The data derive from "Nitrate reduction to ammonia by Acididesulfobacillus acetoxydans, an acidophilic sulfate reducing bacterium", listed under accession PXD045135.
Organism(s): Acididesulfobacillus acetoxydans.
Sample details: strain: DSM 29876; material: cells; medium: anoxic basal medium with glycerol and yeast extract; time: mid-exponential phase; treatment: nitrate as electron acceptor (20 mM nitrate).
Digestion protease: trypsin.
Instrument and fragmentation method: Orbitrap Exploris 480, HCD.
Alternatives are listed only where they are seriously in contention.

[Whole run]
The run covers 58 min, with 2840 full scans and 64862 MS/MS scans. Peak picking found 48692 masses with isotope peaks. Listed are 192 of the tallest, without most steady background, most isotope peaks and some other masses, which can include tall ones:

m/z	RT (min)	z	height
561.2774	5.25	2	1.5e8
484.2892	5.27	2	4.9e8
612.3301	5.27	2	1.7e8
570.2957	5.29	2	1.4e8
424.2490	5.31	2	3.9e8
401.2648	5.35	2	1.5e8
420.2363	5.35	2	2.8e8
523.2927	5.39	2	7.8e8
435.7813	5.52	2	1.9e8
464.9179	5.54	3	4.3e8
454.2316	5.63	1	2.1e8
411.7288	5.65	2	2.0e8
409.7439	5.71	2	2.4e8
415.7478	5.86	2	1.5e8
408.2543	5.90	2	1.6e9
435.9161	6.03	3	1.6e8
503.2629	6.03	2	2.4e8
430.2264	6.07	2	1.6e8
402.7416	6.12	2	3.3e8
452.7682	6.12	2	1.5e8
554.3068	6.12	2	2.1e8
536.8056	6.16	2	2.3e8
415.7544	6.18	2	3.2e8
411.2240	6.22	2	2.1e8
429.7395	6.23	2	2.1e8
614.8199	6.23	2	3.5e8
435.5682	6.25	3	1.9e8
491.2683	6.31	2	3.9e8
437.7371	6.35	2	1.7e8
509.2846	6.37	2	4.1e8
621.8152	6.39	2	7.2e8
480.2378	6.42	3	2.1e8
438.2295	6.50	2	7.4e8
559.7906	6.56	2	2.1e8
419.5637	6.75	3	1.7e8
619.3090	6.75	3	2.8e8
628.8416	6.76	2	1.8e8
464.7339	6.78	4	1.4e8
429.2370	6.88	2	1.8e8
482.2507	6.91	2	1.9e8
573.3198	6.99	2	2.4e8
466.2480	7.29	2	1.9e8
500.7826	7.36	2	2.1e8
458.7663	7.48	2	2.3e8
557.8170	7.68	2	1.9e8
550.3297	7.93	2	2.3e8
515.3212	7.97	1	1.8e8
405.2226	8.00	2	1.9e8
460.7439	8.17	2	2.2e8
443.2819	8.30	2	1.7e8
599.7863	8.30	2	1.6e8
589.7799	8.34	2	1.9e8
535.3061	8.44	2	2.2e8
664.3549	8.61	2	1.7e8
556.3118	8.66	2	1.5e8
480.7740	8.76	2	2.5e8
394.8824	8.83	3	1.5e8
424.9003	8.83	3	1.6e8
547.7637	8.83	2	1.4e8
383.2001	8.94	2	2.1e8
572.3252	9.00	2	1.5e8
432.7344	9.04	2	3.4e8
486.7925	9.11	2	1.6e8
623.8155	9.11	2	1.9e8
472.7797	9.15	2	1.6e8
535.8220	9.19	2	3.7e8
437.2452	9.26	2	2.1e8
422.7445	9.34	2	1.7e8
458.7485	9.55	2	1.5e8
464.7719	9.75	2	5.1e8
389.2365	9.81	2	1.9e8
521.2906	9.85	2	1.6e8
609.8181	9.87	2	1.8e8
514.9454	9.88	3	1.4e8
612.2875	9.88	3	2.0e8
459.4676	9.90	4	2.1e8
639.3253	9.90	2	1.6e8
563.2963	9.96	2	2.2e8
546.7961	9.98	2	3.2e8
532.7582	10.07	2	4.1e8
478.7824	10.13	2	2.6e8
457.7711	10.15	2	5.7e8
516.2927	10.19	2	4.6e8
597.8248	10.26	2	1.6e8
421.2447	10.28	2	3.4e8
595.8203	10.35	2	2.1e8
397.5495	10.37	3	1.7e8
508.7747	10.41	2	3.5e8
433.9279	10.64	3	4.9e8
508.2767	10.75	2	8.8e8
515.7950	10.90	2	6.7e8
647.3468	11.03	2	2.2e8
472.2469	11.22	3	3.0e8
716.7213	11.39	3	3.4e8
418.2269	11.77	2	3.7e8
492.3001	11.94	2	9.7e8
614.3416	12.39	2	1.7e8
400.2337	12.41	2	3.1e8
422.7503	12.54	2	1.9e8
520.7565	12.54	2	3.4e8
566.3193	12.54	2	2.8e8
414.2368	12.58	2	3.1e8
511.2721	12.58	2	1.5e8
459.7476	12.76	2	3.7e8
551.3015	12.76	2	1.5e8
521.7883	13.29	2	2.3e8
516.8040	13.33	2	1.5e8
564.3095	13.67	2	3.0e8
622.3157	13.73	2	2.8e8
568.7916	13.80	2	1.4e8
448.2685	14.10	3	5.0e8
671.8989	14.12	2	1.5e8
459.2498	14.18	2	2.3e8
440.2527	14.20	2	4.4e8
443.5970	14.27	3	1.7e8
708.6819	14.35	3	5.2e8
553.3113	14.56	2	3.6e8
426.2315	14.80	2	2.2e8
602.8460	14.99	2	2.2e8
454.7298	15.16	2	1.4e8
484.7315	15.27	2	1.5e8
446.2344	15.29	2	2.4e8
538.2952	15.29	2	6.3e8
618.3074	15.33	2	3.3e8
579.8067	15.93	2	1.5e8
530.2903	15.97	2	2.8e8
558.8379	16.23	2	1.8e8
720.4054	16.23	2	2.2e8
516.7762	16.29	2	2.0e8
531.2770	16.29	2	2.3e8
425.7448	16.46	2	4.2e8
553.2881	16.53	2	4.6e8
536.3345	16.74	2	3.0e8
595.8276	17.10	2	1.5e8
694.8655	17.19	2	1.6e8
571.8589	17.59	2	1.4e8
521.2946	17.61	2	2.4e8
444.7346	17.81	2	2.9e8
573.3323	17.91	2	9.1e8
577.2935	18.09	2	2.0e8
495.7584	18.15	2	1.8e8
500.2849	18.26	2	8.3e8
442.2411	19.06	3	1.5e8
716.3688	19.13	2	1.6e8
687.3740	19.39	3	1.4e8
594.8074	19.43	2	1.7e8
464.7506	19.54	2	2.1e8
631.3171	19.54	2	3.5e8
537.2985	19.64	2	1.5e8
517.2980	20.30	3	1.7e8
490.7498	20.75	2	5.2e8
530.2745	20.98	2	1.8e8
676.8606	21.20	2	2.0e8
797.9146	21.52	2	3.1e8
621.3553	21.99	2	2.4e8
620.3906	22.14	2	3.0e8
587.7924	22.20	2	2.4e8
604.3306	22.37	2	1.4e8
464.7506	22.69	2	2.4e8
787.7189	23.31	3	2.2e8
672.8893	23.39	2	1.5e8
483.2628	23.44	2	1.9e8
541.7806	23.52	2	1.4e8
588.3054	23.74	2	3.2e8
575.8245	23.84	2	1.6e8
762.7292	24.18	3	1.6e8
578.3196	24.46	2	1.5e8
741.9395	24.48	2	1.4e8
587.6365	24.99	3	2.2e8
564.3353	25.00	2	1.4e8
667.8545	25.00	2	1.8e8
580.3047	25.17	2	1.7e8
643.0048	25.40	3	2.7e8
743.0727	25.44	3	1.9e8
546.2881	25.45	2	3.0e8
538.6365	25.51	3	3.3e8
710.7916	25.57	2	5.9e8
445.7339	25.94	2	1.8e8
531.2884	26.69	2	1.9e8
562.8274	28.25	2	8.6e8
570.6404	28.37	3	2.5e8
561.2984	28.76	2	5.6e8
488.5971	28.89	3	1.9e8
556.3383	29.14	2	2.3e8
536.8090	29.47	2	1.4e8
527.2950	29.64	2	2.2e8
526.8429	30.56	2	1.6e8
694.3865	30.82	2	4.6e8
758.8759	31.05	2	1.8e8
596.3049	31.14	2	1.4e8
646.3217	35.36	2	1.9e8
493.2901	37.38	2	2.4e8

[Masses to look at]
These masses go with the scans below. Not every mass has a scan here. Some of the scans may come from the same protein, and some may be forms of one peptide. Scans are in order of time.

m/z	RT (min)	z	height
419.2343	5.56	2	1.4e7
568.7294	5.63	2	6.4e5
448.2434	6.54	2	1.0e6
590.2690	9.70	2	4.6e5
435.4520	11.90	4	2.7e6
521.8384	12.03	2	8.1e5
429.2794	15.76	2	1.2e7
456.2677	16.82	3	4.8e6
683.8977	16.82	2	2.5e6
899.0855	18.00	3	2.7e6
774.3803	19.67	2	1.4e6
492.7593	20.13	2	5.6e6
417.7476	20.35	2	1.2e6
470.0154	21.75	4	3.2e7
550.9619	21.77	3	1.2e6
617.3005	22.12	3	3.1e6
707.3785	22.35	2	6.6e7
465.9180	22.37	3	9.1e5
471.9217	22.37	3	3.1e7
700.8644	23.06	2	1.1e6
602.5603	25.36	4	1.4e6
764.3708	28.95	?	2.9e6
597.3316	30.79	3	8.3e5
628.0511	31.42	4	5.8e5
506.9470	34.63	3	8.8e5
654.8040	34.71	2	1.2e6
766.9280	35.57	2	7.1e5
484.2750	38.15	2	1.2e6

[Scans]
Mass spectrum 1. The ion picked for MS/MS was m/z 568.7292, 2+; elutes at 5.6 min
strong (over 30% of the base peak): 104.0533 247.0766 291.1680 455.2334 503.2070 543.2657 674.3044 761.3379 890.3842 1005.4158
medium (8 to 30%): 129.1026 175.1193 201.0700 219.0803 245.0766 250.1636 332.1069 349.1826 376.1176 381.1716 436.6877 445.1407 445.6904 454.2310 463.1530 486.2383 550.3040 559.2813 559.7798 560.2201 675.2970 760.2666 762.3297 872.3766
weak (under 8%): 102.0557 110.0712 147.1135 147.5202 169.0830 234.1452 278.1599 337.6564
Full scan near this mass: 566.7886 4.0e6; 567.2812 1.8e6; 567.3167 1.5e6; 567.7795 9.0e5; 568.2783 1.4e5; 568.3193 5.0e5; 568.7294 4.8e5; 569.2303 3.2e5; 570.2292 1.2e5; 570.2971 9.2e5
Candidate: MDESMGHSSR
Chance of being right: 0.99
Fragment ions:
ion	m/z
imm. E	102.0557
imm. M	104.0533
imm. H	110.0712
y1	175.1193
a2	219.0803
internal DE	245.0766
b2	247.0766
internal DES	332.1069
y6^2	337.6564
y3	349.1826
b3	376.1176
y7^2	381.1716
y8-H2O^2	436.6877
b4-H2O	445.1407
y8^2	445.6904
b4	463.1530
y4	486.2383
y9^2	503.2070
y5	543.2657
prec-NH3^2	560.2201
y6	674.3044
y7	761.3379
y8-H2O	872.3766
y8	890.3842
y9	1005.4158

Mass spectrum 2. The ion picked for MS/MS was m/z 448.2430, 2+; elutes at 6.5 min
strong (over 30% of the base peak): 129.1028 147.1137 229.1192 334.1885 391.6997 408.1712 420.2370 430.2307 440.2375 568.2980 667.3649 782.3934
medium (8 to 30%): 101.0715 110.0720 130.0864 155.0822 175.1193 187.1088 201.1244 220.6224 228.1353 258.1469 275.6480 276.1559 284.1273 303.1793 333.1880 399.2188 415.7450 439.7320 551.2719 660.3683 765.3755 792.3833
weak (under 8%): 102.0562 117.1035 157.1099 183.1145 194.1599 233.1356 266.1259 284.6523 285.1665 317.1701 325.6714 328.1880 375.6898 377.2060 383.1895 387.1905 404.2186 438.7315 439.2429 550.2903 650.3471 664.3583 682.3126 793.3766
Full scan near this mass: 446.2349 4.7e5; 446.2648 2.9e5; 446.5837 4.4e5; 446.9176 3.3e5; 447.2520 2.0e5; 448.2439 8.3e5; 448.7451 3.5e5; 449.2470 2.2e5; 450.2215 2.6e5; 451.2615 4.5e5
Candidate: LDVQHQR
Chance of being right: 0.99
Fragment ions:
ion	m/z
imm. Q	101.0715
imm. H	110.0720
y1-H2O	157.1099
y1	175.1193
a2	201.1244
internal VQ	228.1353
b2	229.1192
internal QH	266.1259
y4^2	284.6523
y2-H2O	285.1665
y2	303.1793
y5-NH3^2	325.6714
b3	328.1880
y5^2	334.1885
y6-NH3^2	383.1895
y6^2	391.6997
prec-NH3^2	439.7320
y3	440.2375
y4-H2O	550.2903
y4-NH3	551.2719
y4	568.2980
y5	667.3649
y6	782.3934

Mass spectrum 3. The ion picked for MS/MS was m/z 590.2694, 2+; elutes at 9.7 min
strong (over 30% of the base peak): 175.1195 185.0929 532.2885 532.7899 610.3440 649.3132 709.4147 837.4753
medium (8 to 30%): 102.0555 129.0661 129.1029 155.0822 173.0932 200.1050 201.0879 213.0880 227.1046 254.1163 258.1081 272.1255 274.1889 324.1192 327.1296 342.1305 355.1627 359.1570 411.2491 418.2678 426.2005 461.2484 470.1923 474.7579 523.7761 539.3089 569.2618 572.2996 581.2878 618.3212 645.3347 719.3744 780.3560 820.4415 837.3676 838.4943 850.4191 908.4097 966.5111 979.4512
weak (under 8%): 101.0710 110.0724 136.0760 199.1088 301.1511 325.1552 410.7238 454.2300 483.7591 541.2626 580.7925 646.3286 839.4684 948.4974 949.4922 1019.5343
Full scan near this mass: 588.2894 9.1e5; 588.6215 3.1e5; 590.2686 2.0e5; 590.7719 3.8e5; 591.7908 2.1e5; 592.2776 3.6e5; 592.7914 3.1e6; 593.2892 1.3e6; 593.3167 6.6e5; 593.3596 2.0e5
Candidate: EAAAGMGMSQAR
Chance of being right: 0.99
Fragment ions:
ion	m/z
imm. Q	101.0710
a1	102.0555
a2	173.0932
y1	175.1195
b2	201.0879
b3-H2O	254.1163
b3	272.1255
y6^2	325.1552
y4	461.2484
y6	649.3132
y7	780.3560
y8	837.3676
y9	908.4097
y10	979.4512

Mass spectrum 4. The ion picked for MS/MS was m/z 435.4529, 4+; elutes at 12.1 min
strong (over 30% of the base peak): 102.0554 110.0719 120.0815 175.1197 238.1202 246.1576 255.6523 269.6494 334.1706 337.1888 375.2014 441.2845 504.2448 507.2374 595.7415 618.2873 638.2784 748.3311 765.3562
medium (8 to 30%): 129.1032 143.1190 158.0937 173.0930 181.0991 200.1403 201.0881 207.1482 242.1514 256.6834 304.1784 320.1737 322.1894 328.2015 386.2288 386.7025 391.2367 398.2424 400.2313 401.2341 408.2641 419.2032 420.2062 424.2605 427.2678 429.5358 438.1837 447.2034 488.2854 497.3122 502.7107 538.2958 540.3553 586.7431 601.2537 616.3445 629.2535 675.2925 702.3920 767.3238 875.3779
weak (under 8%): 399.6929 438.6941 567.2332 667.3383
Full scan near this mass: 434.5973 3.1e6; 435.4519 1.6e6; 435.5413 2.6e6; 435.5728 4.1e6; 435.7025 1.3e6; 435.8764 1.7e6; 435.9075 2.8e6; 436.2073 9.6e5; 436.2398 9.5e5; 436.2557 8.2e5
Candidate: AEEAHHAEEEGINFR
Chance of being right: 0.99
Fragment ions:
ion	m/z
imm. E	102.0554
imm. H	110.0719
imm. F	120.0815
y1-NH3	158.0937
a2	173.0930
y1	175.1197
b2	201.0881
y2-H2O	304.1784
y2	322.1894
y3-NH3	419.2032
b8^2	438.1837
b9^2	502.7107
b10^2	567.2332
b11-H2O^2	586.7431
b11^2	595.7415
b6	675.2925
b8	875.3779
Looks chimeric with: AKQIVFNEEAR, 3+, precursor 435.57. Ions: b2 200.1403, y2 246.1576, b3 328.2015, y3 375.2014, b4 441.2845, y4 504.2448, b5 540.3553, y5 618.2873, y6 765.3562

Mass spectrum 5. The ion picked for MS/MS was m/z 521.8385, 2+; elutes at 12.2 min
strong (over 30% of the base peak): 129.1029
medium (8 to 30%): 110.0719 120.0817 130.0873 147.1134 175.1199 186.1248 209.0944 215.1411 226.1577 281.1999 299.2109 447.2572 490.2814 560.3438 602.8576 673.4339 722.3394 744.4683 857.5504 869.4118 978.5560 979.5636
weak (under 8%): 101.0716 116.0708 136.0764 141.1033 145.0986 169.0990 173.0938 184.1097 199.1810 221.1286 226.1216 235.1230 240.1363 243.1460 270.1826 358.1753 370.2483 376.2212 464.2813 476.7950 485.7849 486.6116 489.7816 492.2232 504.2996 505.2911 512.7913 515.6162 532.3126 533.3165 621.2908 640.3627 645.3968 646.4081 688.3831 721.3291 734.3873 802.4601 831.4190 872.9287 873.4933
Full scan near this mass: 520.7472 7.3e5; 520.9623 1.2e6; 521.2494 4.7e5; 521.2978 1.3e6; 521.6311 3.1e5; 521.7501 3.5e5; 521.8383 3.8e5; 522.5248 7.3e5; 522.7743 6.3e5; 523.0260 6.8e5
Candidate: GKLALIATQK
Chance of being right: 0.99
Fragment ions:
ion	m/z
imm. Q	101.0716
y1-H2O	129.1029
y1-NH3	130.0873
y1	147.1134
b2-NH3	169.0990
b2	186.1248
b3-H2O	281.1999
b3	299.2109
b4	370.2483
y3	376.2212
y4	447.2572
y5	560.3438
y6	673.4339
y7	744.4683
y8	857.5504

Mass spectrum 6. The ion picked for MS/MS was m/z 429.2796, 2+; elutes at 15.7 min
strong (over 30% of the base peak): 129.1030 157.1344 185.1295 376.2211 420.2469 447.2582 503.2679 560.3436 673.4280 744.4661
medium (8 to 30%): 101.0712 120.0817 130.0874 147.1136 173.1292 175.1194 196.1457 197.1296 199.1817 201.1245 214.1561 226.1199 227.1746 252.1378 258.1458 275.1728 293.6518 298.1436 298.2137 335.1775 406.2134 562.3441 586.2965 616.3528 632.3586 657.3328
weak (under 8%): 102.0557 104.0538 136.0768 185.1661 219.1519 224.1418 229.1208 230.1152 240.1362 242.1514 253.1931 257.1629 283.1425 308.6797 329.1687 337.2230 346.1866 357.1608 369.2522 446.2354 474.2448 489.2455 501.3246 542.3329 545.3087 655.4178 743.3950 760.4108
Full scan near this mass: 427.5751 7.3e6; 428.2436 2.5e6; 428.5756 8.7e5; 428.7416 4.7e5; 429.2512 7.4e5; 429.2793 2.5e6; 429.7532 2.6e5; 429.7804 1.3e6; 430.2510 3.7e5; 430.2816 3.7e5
Against scan 5, the neutral mass is about 185.12 Da lighter. Shared peaks include scan 5's y1, y3, y4, y5, y6 and y7. Shifted by that mass: scan 5's b4 to 185.1295 (b2 here).
Candidate: LALIATQK
Chance of being right: 0.99
Fragment ions:
ion	m/z
imm. Q	101.0712
y1-H2O	129.1030
y1-NH3	130.0874
y1	147.1136
a2	157.1344
b2	185.1295
internal LI-CO	199.1817
internal LI	227.1746
internal TQ	230.1152
y2-H2O	257.1629
y2-NH3	258.1458
y2	275.1728
b3	298.2137
internal ALIA	369.2522
y3	376.2211
y4	447.2582
y5-H2O	542.3329
y5	560.3436
y6-H2O	655.4178
y6	673.4280
y7	744.4661
Looks chimeric with: QILPAGMK, 2+, precursor 429.25. Ions: b2 242.1514, y3 335.1775, y4 406.2134, y5 503.2679, y6 616.3528

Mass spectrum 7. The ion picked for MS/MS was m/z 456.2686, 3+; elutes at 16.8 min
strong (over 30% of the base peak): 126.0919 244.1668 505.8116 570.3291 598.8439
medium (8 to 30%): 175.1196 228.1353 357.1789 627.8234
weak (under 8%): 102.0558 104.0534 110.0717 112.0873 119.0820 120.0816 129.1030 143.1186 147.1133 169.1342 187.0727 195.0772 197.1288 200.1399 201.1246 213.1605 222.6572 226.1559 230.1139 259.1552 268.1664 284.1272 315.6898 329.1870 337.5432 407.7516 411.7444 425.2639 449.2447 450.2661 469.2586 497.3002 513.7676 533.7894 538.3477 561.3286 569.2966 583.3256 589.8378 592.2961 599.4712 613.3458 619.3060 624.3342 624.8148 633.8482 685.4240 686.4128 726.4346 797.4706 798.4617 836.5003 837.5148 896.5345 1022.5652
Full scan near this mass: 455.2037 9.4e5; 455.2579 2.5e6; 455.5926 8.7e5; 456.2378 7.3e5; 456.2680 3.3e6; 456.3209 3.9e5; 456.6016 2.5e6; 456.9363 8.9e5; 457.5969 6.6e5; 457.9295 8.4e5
Candidate: K[Acetyl]GEPVAIGRLER
Chance of being right: 0.99
Fragment ions:
ion	m/z
imm. E	102.0558
imm. R-NH3	112.0873
imm. K(ac)-NH3	126.0919
a1	143.1186
internal PV-CO	169.1342
y1	175.1196
internal GE	187.0727
internal PV	197.1288
a2	200.1399
b2	228.1353
internal PVA	268.1664
internal GEP	284.1272
y5^2	315.6898
a3	329.1870
y9^3	337.5432
b3	357.1789
y7^2	407.7516
prec-H2O^3	450.2661
y9-NH3^2	497.3002
y9^2	505.8116
y10-H2O^2	561.3286
y10^2	570.3291
y11-H2O^2	589.8378
y11^2	598.8439
y5-NH3	613.3458
b6	624.3342
y6-NH3	726.4346
y7-NH3	797.4706
y8-NH3	896.5345

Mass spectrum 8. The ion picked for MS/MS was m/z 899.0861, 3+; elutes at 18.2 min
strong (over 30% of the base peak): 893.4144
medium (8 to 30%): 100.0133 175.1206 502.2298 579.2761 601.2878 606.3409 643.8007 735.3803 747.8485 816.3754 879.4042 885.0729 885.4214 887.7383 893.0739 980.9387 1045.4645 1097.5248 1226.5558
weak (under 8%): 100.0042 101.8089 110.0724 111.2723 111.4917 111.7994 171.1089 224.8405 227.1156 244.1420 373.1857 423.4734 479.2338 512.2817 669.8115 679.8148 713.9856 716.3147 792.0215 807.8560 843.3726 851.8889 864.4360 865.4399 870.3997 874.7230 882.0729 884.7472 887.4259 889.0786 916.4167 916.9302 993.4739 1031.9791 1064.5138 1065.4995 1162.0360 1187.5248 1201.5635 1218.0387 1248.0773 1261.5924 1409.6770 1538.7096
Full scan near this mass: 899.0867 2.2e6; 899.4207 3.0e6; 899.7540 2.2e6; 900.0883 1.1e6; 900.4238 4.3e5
Compared with scan 4, this peptide measures about 956.45 Da heavier. Shared peaks include scan 4's y1. Moved by the same mass, divided by the ion's charge: scan 4's b8^2 to 916.4167 (b16^2 here), b9^2 to 980.9387 (b17^2 here), b10^2 to 1045.4645 (b18^2 here).
Candidate: SREEMPARAEEAHHAEEEGINFR
Chance of being right: 0.99
Fragment ions:
ion	m/z
imm. H	110.0724
y1	175.1206
b2-NH3	227.1156
b2	244.1420
b3	373.1857
b8^2	479.2338
b4	502.2298
b10^2	579.2761
y10^2	601.2878
y5	606.3409
b11^2	643.8007
y11^2	669.8115
y6	735.3803
b13^2	747.8485
b14-NH3^2	807.8560
b14^2	816.3754
b15-NH3^2	843.3726
b15^2	851.8889
y7	864.4360
y7 13C	865.4399
prec-H2O^3	893.0739
prec-NH3^3	893.4144
b16^2	916.4167
b17^2	980.9387
y8	993.4739
y18^2	1031.9791
b18^2	1045.4645
y9	1064.5138
y19^2	1097.5248
y20^2	1162.0360
b21^2	1187.5248
y10	1201.5635
y21-NH3^2	1218.0387
y21^2	1226.5558
y12	1409.6770
y13	1538.7096

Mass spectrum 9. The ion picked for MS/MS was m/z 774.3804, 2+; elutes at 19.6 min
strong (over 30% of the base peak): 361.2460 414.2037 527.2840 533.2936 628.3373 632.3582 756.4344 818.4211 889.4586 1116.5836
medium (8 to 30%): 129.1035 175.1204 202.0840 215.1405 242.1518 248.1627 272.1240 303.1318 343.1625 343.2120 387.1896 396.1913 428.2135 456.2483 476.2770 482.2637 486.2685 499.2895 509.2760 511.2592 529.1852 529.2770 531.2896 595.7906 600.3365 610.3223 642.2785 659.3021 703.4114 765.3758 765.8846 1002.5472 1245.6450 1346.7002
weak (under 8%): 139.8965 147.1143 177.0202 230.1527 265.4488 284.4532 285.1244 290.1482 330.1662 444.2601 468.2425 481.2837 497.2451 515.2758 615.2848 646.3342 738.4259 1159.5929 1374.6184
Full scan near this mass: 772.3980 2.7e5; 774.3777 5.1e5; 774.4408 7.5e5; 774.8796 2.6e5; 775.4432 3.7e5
Candidate: SNTENLAWTSTPAR
Chance of being right: 0.99
Fragment ions:
ion	m/z
y1	175.1204
b2	202.0840
b3-H2O	285.1244
b3	303.1318
y3	343.2120
internal TSTP	387.1896
y4	444.2601
y5	531.2896
b6-NH3	642.2785
b6	659.3021
prec-H2O^2	765.3758
y7	818.4211
y8	889.4586
y9	1002.5472
y10	1116.5836

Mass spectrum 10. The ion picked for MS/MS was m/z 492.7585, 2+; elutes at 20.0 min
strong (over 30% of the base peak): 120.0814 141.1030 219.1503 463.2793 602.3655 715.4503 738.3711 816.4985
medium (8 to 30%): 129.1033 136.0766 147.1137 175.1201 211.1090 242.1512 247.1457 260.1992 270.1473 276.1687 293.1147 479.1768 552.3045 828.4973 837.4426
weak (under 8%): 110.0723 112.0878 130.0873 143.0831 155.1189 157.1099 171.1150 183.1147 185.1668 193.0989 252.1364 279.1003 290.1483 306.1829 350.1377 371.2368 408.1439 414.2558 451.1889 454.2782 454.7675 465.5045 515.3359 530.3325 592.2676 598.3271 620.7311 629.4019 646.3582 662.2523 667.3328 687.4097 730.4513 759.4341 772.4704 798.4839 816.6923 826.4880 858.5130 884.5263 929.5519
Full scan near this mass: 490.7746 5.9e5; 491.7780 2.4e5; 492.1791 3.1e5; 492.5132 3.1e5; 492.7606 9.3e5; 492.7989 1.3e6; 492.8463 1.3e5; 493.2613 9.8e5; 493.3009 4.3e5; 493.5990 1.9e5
Candidate: FVADYEIK
Chance of being right: 0.99
Fragment ions:
ion	m/z
imm. F	120.0814
y1-H2O	129.1033
y1-NH3	130.0873
imm. Y	136.0766
y1	147.1137
a2	219.1503
b2	247.1457
y2	260.1992
internal ADY	350.1377
internal DYE	408.1439
internal ADYE	479.1768
y4	552.3045
y5	667.3328
y6	738.3711
y7	837.4426

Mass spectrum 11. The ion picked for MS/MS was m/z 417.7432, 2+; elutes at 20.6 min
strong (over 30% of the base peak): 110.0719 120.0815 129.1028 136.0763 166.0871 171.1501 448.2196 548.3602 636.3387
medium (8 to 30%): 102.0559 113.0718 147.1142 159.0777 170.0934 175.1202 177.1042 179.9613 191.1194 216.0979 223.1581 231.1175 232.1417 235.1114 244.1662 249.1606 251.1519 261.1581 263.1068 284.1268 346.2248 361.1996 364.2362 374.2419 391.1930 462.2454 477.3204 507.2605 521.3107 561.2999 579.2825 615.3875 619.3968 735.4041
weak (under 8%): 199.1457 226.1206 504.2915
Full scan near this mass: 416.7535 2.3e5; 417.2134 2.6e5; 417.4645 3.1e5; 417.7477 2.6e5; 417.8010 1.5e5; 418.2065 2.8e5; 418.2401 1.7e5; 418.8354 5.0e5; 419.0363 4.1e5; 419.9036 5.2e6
Candidate: VVDFLNK
Chance of being right: 0.99
Fragment ions:
ion	m/z
imm. F	120.0815
y1-H2O	129.1028
y1	147.1142
a2	171.1501
b2	199.1457
y2	261.1581
y3	374.2419
y4-NH3	504.2915
y4	521.3107
y5	636.3387
y6	735.4041

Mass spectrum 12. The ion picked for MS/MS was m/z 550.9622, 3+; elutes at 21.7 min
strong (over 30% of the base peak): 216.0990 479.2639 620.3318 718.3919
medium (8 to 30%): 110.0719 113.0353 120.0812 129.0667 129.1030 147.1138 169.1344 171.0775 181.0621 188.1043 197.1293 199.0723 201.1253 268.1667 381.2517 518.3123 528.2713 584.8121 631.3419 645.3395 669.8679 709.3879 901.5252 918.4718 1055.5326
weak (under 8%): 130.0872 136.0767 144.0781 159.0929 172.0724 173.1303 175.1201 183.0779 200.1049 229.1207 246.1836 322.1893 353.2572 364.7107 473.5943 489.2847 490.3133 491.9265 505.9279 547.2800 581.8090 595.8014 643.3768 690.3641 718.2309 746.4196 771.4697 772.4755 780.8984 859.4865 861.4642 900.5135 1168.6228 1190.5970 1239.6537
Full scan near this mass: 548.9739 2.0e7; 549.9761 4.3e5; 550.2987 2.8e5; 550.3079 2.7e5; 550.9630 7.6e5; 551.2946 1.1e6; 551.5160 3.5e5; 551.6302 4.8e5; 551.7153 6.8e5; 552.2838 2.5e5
Candidate: TNPVALHGDEKGWVK
Chance of being right: 0.99
Fragment ions:
ion	m/z
imm. H	110.0719
y1-H2O	129.1030
y1-NH3	130.0872
y1	147.1138
imm. W	159.0929
internal PV-CO	169.1344
a2	188.1043
internal PV	197.1293
b2-NH3	199.0723
b2	216.0990
y2	246.1836
internal PVA	268.1667
internal ALH	322.1893
y6-H2O^2	364.7107
internal PVAL	381.2517
y13^3	479.2639
y4	489.2847
internal PVALH	518.3123
y9^2	528.2713
y10^2	584.8121
y11^2	620.3318
y12^2	669.8679
y13-H2O^2	709.3879
y13^2	718.3919
y6	746.4196
y8	918.4718
y9	1055.5326
y10	1168.6228
y11	1239.6537

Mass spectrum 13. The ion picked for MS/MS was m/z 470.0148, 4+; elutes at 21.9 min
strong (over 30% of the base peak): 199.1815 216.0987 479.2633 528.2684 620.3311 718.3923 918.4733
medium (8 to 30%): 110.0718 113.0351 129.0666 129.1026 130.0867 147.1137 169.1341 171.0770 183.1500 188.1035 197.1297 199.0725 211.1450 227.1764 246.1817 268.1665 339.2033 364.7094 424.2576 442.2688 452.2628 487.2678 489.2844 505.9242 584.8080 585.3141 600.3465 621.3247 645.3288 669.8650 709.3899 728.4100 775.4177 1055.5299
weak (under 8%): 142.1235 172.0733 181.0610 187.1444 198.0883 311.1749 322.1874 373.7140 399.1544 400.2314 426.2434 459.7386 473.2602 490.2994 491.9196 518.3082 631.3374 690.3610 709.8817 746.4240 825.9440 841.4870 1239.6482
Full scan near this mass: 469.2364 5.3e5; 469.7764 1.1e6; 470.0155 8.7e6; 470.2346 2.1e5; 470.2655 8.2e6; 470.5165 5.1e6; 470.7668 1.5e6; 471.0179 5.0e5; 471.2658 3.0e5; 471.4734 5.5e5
Compared with scan 12, the neutral mass is about 226.17 Da heavier. The two peak together, so the shorter may have broken off the longer in the ion source. The peaks in common include that scan's y9, y9^2, y10^2, y11, y11^2, y12^2, y13^2 and y13^3. Shifted by that mass: that scan's b2 to 442.2688 (b4 here).
Candidate: LLTNPVALHGDEKGWVK
Chance of being right: 0.99
Fragment ions:
ion	m/z
imm. H	110.0718
y1-H2O	129.1026
y1-NH3	130.0867
y1	147.1137
internal PV-CO	169.1341
internal TN-CO	188.1035
internal PV	197.1297
internal TN-H2O	198.0883
a2	199.1815
internal TN	216.0987
b2	227.1764
y2	246.1817
internal PVA	268.1665
internal NPV	311.1749
internal ALH	322.1874
y6-H2O^2	364.7094
y6^2	373.7140
b4-H2O	424.2576
b4	442.2688
y8^2	459.7386
y13^3	479.2633
y4	489.2844
internal PVALH	518.3082
y9^2	528.2684
y10^2	584.8080
y10^2 13C	585.3141
y5-NH3	600.3465
y11^2	620.3311
y12^2	669.8650
y13-H2O^2	709.3899
y13-NH3^2	709.8817
y13^2	718.3923
y6-H2O	728.4100
y6	746.4240
y14^2	775.4177
y15^2	825.9440
y8	918.4733
y9	1055.5299
y11	1239.6482

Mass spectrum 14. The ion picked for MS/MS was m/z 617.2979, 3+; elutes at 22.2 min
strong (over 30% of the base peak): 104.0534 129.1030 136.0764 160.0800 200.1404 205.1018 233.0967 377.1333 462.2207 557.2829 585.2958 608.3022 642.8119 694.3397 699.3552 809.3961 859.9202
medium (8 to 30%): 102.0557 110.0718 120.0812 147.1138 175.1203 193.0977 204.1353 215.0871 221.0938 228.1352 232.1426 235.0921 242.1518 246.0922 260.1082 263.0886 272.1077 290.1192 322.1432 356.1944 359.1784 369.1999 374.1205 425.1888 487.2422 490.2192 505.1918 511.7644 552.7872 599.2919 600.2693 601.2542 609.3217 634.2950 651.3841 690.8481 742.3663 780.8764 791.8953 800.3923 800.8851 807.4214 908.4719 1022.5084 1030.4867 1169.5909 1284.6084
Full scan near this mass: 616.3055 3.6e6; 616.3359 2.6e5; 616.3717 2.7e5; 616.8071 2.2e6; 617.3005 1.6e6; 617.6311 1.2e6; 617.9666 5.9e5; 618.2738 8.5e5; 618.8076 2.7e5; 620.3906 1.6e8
Candidate: MTGYLDFNTLHSTHGR
Chance of being right: 0.99
Fragment ions:
ion	m/z
imm. M	104.0534
imm. H	110.0718
imm. F	120.0812
imm. Y	136.0764
y1	175.1203
internal GY-CO	193.0977
a2	205.1018
b2-H2O	215.0871
internal GY	221.0938
y2	232.1426
b2	233.0967
b3-H2O	272.1077
b3	290.1192
internal TGY	322.1432
y3	369.1999
y9^2	511.7644
y5	557.2829
y10^2	585.2958
y11-NH3^2	634.2950
y11^2	642.8119
y12-NH3^2	690.8481
y6	694.3397
y12^2	699.3552
y13^2	780.8764
y14-H2O^2	800.3923
y14-NH3^2	800.8851
y7	807.4214
y14^2	809.3961
y15^2	859.9202
y8	908.4719
y9	1022.5084
y10	1169.5909
y11	1284.6084

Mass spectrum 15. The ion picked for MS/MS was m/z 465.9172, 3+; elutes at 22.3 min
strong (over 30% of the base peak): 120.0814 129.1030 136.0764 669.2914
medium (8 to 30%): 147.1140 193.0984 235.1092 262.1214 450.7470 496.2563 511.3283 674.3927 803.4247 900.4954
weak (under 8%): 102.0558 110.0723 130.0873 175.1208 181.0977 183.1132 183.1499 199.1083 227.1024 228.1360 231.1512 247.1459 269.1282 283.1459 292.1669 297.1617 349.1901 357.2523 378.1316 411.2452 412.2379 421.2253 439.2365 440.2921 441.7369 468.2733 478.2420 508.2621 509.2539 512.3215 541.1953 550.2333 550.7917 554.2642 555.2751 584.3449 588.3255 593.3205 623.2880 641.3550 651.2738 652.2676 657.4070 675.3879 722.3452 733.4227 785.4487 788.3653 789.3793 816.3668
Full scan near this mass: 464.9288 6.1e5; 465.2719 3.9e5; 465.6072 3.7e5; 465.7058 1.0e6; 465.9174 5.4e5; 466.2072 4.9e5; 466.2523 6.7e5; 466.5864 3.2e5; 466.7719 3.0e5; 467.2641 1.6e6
Candidate: GYKFPEYAT[Dehydrated]PIK
Chance of being right: 0.90
Fragment ions:
ion	m/z
imm. E	102.0558
imm. F	120.0814
y1-H2O	129.1030
y1-NH3	130.0873
imm. Y	136.0764
y1	147.1140
internal T[Dehydrated]P	181.0977
a2	193.0984
internal PE-CO	199.1083
internal PE	227.1024
internal YA	235.1092
internal YK	292.1669
b5^2	297.1617
b3	349.1901
y3	357.2523
internal YKF	439.2365
y4	440.2921
y8-H2O^2	441.7369
y8^2	450.7470
b4-H2O	478.2420
b4	496.2563
y5	511.3283
y10^2	588.3255
b5	593.3205
y6	674.3927
b6	722.3452
y7	803.4247
y8	900.4954

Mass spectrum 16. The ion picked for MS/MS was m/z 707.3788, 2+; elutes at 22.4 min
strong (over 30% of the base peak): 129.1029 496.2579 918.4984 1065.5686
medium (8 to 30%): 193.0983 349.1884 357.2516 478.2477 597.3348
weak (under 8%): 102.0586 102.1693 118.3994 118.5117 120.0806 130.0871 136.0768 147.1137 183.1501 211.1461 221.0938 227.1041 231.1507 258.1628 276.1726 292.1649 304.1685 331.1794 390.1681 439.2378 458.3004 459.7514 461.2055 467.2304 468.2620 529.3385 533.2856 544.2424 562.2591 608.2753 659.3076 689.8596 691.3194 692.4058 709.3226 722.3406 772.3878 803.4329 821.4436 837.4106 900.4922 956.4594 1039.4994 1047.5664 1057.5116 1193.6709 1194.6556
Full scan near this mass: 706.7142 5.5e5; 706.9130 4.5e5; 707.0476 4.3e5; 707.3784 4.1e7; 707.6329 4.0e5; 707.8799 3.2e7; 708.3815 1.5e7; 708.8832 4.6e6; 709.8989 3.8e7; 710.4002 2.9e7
Against scan 15, the neutral mass is about 18.01 Da heavier. The peaks in common include that scan's b3, b4, y1 and y3. Shifted by that mass: that scan's y4 to 458.3004, y5 to 529.3385, y6 to 692.4058, y7 to 821.4436, y8 to 918.4984.
Candidate: GYKFPEYATPIK
Chance of being right: 0.99
Fragment ions:
ion	m/z
imm. F	120.0806
y1-H2O	129.1029
y1-NH3	130.0871
imm. Y	136.0768
y1	147.1137
internal PI-CO	183.1501
a2	193.0983
internal PI	211.1461
b2	221.0938
internal PE	227.1041
internal KF	276.1726
internal YK	292.1649
b3-H2O	331.1794
b3	349.1884
y3	357.2516
internal PEY	390.1681
internal YKF	439.2378
y4	458.3004
y8^2	459.7514
internal PEYA	461.2055
a4	468.2620
b4-H2O	478.2477
b4	496.2579
y5	529.3385
y9^2	533.2856
y10^2	597.3348
internal PEYATP	659.3076
y6	692.4058
y7-H2O	803.4329
y7	821.4436
y8-H2O	900.4922
y8	918.4984
b8	956.4594
b9-H2O	1039.4994
y9-H2O	1047.5664
b9	1057.5116
y9	1065.5686
y10	1193.6709

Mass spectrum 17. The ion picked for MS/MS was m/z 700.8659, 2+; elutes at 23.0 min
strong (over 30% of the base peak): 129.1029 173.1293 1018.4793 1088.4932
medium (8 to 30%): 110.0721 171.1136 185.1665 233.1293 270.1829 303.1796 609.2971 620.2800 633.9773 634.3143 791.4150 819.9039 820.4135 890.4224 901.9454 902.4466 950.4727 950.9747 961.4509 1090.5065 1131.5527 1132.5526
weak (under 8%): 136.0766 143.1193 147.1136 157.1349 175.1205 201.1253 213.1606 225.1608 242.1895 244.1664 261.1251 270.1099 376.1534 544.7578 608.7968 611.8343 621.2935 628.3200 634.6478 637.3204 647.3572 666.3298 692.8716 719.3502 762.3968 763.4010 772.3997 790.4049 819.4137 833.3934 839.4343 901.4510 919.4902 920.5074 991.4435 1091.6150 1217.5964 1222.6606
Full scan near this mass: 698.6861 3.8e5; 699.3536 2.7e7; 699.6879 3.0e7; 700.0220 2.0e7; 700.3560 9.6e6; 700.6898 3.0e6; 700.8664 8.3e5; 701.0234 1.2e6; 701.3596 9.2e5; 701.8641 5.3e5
Candidate: VAVLGAGNVAMDGAR
Chance of being right: 0.90
Fragment ions:
ion	m/z
a2	143.1193
b2	171.1136
y1	175.1205
a3	242.1895
b3	270.1829
y3	303.1796
y6	620.2800
y7	719.3502
y8	833.3934
y9	890.4224
y10	961.4509
y11	1018.4793
y12	1131.5527
y12 13C	1132.5526

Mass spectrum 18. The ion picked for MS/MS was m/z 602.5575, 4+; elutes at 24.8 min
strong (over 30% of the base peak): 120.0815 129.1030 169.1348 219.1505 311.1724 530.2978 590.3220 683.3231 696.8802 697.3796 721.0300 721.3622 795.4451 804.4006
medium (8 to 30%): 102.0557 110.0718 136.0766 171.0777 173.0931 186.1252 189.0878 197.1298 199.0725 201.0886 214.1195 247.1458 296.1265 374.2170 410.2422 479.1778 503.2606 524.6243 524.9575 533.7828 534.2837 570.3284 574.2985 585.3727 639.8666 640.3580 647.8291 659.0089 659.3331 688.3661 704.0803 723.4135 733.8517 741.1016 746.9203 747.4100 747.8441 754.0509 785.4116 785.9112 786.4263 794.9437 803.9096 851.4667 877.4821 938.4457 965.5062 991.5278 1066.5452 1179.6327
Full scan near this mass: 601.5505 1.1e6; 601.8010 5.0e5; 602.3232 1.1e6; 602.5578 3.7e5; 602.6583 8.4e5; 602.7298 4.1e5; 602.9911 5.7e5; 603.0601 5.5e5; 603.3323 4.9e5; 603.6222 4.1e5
Candidate: FVADYEIKFGESHGEKPAPTGK
Chance of being right: 0.90
Fragment ions:
ion	m/z
imm. E	102.0557
imm. H	110.0718
imm. F	120.0815
y1-H2O	129.1030
imm. Y	136.0766
y2-H2O	186.1252
a2	219.1505
b2	247.1458
internal ADYE	479.1778
y6	570.3284
y13^2	647.8291
y18^3	659.0089
y20^3	721.0300
y14^2	721.3622
y21^3	754.0509
y15^2	785.4116
y15^2 13C	785.9112

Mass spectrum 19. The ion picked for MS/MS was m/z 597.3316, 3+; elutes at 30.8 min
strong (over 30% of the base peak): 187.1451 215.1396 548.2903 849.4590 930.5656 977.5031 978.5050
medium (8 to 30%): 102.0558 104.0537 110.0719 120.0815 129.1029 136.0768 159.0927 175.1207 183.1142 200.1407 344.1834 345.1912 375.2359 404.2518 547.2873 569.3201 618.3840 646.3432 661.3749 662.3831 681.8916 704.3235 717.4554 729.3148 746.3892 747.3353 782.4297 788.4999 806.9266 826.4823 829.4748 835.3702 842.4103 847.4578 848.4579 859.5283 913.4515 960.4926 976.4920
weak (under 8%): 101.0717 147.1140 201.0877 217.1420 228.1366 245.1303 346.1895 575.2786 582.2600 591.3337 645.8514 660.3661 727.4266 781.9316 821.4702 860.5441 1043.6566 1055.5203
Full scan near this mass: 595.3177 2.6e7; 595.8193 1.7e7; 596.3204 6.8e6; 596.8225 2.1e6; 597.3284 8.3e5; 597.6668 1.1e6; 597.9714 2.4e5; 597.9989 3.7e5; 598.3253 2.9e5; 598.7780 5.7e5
Candidate: QVAEGDFLAAAVTLKEK
Chance of being right: 0.99
Fragment ions:
ion	m/z
a1	101.0717
imm. E	102.0558
imm. F	120.0815
y1-H2O	129.1029
y1	147.1140
a2	200.1407
b2	228.1366
y3	404.2518
b6-H2O	582.2600
prec-H2O^3	591.3337
y5	618.3840
y13^2	681.8916
y6	717.4554
b7-H2O	729.3148
b7	747.3353
y15^2	781.9316
y15^2 13C	782.4297
y7	788.4999
b8-H2O	842.4103
y8	859.5283
b9-H2O	913.4515
y9	930.5656
y10	1043.6566
b11-H2O	1055.5203
Looks chimeric with: AFRPALAVMMEEEAAR, 3+, precursor 597.97. Ions: y1 175.1207, y5 575.2786, y6 704.3235, b7 727.4266, y7 835.3702

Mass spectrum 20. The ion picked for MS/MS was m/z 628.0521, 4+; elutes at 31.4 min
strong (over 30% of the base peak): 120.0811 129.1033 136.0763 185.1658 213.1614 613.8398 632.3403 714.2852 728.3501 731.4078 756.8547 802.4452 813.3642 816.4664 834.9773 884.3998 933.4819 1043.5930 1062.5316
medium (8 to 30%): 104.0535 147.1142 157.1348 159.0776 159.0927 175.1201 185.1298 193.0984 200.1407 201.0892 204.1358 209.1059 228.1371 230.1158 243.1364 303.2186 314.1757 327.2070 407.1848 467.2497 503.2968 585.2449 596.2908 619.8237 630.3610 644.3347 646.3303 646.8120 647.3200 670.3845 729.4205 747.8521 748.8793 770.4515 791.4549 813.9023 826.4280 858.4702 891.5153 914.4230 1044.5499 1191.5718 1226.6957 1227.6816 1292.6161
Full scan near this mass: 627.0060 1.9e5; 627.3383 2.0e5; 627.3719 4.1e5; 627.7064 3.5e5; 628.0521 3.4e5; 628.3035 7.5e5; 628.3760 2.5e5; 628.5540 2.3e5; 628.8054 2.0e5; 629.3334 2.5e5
Candidate: AHNFDEVALGYTEEMAVEEAKR
Chance of being right: 0.99
Fragment ions:
ion	m/z
imm. M	104.0535
imm. F	120.0811
imm. Y	136.0763
internal AL-CO	157.1348
y1	175.1201
internal AL	185.1298
internal AK	200.1407
internal EA	201.0892
b2	209.1059
y2	303.2186
b7^2	407.1848
y8^2	467.2497
y4	503.2968
b5	585.2449
y10^2	596.2908
y5	632.3403
y11^2	646.8120
b6	714.2852
y12^2	728.3501
y6	731.4078
y13-H2O^2	747.8521
y13^2	756.8547
y7	802.4452
b7	813.3642
b8	884.3998
y8	933.4819
y9	1062.5316
y10	1191.5718
y11	1292.6161
Looks chimeric with: VLNLSVGEVLGR, 2+, precursor 628.38. Ions: b2 213.1614, b3 327.2070, y6 630.3610, y8 816.4664, y10 1043.5930

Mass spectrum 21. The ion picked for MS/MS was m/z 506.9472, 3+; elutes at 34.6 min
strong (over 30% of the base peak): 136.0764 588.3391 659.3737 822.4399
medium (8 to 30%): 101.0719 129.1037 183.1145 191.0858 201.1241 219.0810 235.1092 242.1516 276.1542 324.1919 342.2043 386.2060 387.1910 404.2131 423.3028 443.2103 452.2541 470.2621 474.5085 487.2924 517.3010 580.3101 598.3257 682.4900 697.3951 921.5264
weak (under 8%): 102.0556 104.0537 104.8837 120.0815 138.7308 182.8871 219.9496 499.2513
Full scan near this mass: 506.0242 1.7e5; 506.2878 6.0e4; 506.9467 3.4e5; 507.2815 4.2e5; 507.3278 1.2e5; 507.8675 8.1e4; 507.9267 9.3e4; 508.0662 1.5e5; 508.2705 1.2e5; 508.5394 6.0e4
Candidate: EVLQQVYAALQEK
Chance of being right: 0.99
Fragment ions:
ion	m/z
imm. Q	101.0719
a1	102.0556
y1-H2O	129.1037
imm. Y	136.0764
a2	201.1241
internal YA	235.1092
internal LQ	242.1516
y2	276.1542
b3-H2O	324.1919
b3	342.2043
y3-H2O	386.2060
y3-NH3	387.1910
y3	404.2131
b4-H2O	452.2541
b4	470.2621
y4	517.3010
b5-H2O	580.3101
y5	588.3391
b5	598.3257
y6	659.3737
b6	697.3951
y7	822.4399
y8	921.5264

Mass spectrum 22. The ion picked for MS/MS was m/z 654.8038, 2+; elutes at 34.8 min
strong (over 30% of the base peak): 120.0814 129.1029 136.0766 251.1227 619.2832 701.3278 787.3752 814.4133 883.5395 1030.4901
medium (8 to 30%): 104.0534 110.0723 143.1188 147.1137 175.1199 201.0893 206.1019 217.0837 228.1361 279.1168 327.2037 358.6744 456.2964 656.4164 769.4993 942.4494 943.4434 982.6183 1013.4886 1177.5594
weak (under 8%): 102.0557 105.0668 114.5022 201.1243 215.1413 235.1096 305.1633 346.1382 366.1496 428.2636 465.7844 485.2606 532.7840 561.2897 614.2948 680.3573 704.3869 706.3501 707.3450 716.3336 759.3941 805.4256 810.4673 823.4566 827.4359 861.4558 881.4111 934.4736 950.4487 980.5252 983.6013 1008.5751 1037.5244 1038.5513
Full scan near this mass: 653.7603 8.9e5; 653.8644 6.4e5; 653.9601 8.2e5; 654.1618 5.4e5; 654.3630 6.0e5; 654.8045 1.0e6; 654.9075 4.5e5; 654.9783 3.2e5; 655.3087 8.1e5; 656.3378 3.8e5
Candidate: MFSEISEYFR
Chance of being right: 0.99
Fragment ions:
ion	m/z
imm. E	102.0557
imm. M	104.0534
imm. F	120.0814
imm. Y	136.0766
y1	175.1199
internal IS	201.1243
internal SE	217.0837
internal FS	235.1096
a2	251.1227
b2	279.1168
y2-NH3	305.1633
b3	366.1496
y4	614.2948
y5	701.3278
y6	814.4133
y8	1030.4901
y9	1177.5594
Looks chimeric with: LNVVNLSLPALR, 2+, precursor 654.91. Ions: b2 228.1361, b3 327.2037, y4 456.2964, y6 656.4164, y7 769.4993, y8 883.5395

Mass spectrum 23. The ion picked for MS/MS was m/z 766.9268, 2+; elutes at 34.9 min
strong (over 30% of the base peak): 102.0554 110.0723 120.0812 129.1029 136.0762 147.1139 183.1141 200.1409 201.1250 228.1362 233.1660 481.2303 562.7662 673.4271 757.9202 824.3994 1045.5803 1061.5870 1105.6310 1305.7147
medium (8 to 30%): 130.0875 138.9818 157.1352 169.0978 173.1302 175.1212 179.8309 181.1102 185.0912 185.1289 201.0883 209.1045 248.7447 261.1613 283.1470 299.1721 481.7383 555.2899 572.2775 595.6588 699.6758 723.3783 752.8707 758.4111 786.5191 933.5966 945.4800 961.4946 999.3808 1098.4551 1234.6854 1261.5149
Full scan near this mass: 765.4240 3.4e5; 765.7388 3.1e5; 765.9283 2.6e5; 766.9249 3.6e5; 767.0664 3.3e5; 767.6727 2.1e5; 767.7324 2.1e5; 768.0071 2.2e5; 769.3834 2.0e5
Relative to scan 19, this peptide measures about 257.13 Da lighter. Recurring here: scan 19's b2 and y1. Shifted by that mass: scan 19's y9 to 673.4271 (y7 here), y10 to 786.5191 (y8 here).
Candidate: QVAEGDFLAAAVTLK
Chance of being right: 0.90
Fragment ions:
ion	m/z
imm. E	102.0554
imm. F	120.0812
y1-H2O	129.1029
y1-NH3	130.0875
y1	147.1139
a2	200.1409
b2	228.1362
b3	299.1721
y7	673.4271
prec-H2O^2	757.9202
prec-NH3^2	758.4111
y8	786.5191
y9	933.5966
y11	1105.6310
y12	1234.6854
y13	1305.7147

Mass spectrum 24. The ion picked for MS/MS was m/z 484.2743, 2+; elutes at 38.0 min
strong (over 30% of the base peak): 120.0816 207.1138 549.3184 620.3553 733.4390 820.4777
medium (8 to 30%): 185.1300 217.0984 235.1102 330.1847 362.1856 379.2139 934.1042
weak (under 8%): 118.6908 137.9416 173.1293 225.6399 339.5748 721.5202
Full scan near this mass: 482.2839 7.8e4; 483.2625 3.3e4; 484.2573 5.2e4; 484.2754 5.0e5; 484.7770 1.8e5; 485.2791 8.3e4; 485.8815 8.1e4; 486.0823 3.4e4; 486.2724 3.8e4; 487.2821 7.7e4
Candidate: FSLAGIFGR
Chance of being right: 0.99
Fragment ions:
ion	m/z
imm. F	120.0816
internal LA	185.1300
a2	207.1138
b2-H2O	217.0984
b2	235.1102
b3-H2O	330.1847
y3-NH3	362.1856
y3	379.2139
y5	549.3184
y6	620.3553
y7	733.4390
y8	820.4777

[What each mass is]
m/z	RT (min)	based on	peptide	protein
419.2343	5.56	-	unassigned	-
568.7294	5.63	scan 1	MDESMGHSSR	DUF4264 domain-containing protein (A0A8S0VWV7)
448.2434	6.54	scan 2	LDVQHQR	Spore germination YpeB (A0A8S0WE16)
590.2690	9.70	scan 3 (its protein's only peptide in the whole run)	EAAAGMGMSQAR	Binding-protein-dependent transport system inner membrane component (A0A8S0WMF6) (rests on one peptide)
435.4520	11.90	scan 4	AEEAHHAEEEGINFR	Ferredoxin-NADP+ reductase (A0A8S0VXP4)
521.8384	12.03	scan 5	GKLALIATQK	DUF4264 domain-containing protein (A0A8S0VWV7)
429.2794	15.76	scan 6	LALIATQK	DUF4264 domain-containing protein (A0A8S0VWV7)
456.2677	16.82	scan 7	K[Acetyl]GEPVAIGRLER	Ferredoxin-NADP+ reductase (A0A8S0VXP4)
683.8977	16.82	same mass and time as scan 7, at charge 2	K[Acetyl]GEPVAIGRLER	Ferredoxin-NADP+ reductase (A0A8S0VXP4)
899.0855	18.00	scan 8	SREEMPARAEEAHHAEEEGINFR	Ferredoxin-NADP+ reductase (A0A8S0VXP4)
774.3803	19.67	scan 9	SNTENLAWTSTPAR	Spore germination YpeB (A0A8S0WE16)
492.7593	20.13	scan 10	FVADYEIK	Ferredoxin-NADP+ reductase (A0A8S0VXP4)
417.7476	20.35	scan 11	VVDFLNK	DUF4264 domain-containing protein (A0A8S0VWV7)
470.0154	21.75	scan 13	LLTNPVALHGDEKGWVK	Ferredoxin-NADP+ reductase (A0A8S0VXP4)
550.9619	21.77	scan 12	TNPVALHGDEKGWVK	Ferredoxin-NADP+ reductase (A0A8S0VXP4)
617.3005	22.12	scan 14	MTGYLDFNTLHSTHGR	2-oxoglutarate synthase subunit KorB (A0A8S0W836)
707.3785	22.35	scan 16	GYKFPEYATPIK	Ferredoxin-NADP+ reductase (A0A8S0VXP4)
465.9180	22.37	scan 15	GYKFPEYAT[Dehydrated]PIK	Ferredoxin-NADP+ reductase (A0A8S0VXP4)
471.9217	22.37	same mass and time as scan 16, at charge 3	GYKFPEYATPIK	Ferredoxin-NADP+ reductase (A0A8S0VXP4)
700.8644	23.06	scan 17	VAVLGAGNVAMDGAR	Ferredoxin-NADP+ reductase (A0A8S0VXP4)
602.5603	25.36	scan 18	FVADYEIKFGESHGEKPAPTGK	Ferredoxin-NADP+ reductase (A0A8S0VXP4)
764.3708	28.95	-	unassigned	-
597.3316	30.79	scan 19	QVAEGDFLAAAVTLKEK	Ferredoxin-NADP+ reductase (A0A8S0VXP4)
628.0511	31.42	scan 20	AHNFDEVALGYTEEMAVEEAKR	Ferredoxin-NADP+ reductase (A0A8S0VXP4)
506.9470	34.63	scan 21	EVLQQVYAALQEK	UPF0297 protein DEACI_1494 (A0A8S0WG36)
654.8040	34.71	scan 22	MFSEISEYFR	2-oxoglutarate synthase subunit KorB (A0A8S0W836)
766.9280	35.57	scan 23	QVAEGDFLAAAVTLK	Ferredoxin-NADP+ reductase (A0A8S0VXP4)
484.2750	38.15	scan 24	FSLAGIFGR	Spore germination YpeB (A0A8S0WE16)

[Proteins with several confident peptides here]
- Scans 1, 5, 6 and 11: 4 peptides of DUF4264 domain-containing protein (DEACI_1937, A0A8S0VWV7). These scans cover residues 1-10, 15-24 and 34-40 of its 66 residues.
- Scans 2, 9 and 24: 3 peptides of Spore germination YpeB (DEACI_0389, A0A8S0WE16). These scans cover residues 38-44 and 156-178 of its 459 residues.
- Scans 4, 7, 8, 10, 12, 13, 15, 16, 17, 18, 19, 20 and 23: 12 peptides of Ferredoxin-NADP+ reductase (DEACI_2509, A0A8S0VXP4). These scans cover residues 19-40, 65-81, 107-140, 267-278, 283-297 and 314-353 of its 467 residues.
- Scans 14 and 22: 2 peptides of 2-oxoglutarate synthase subunit KorB (DEACI_2106, A0A8S0W836). These scans cover residues 1-10 and 57-72 of its 268 residues.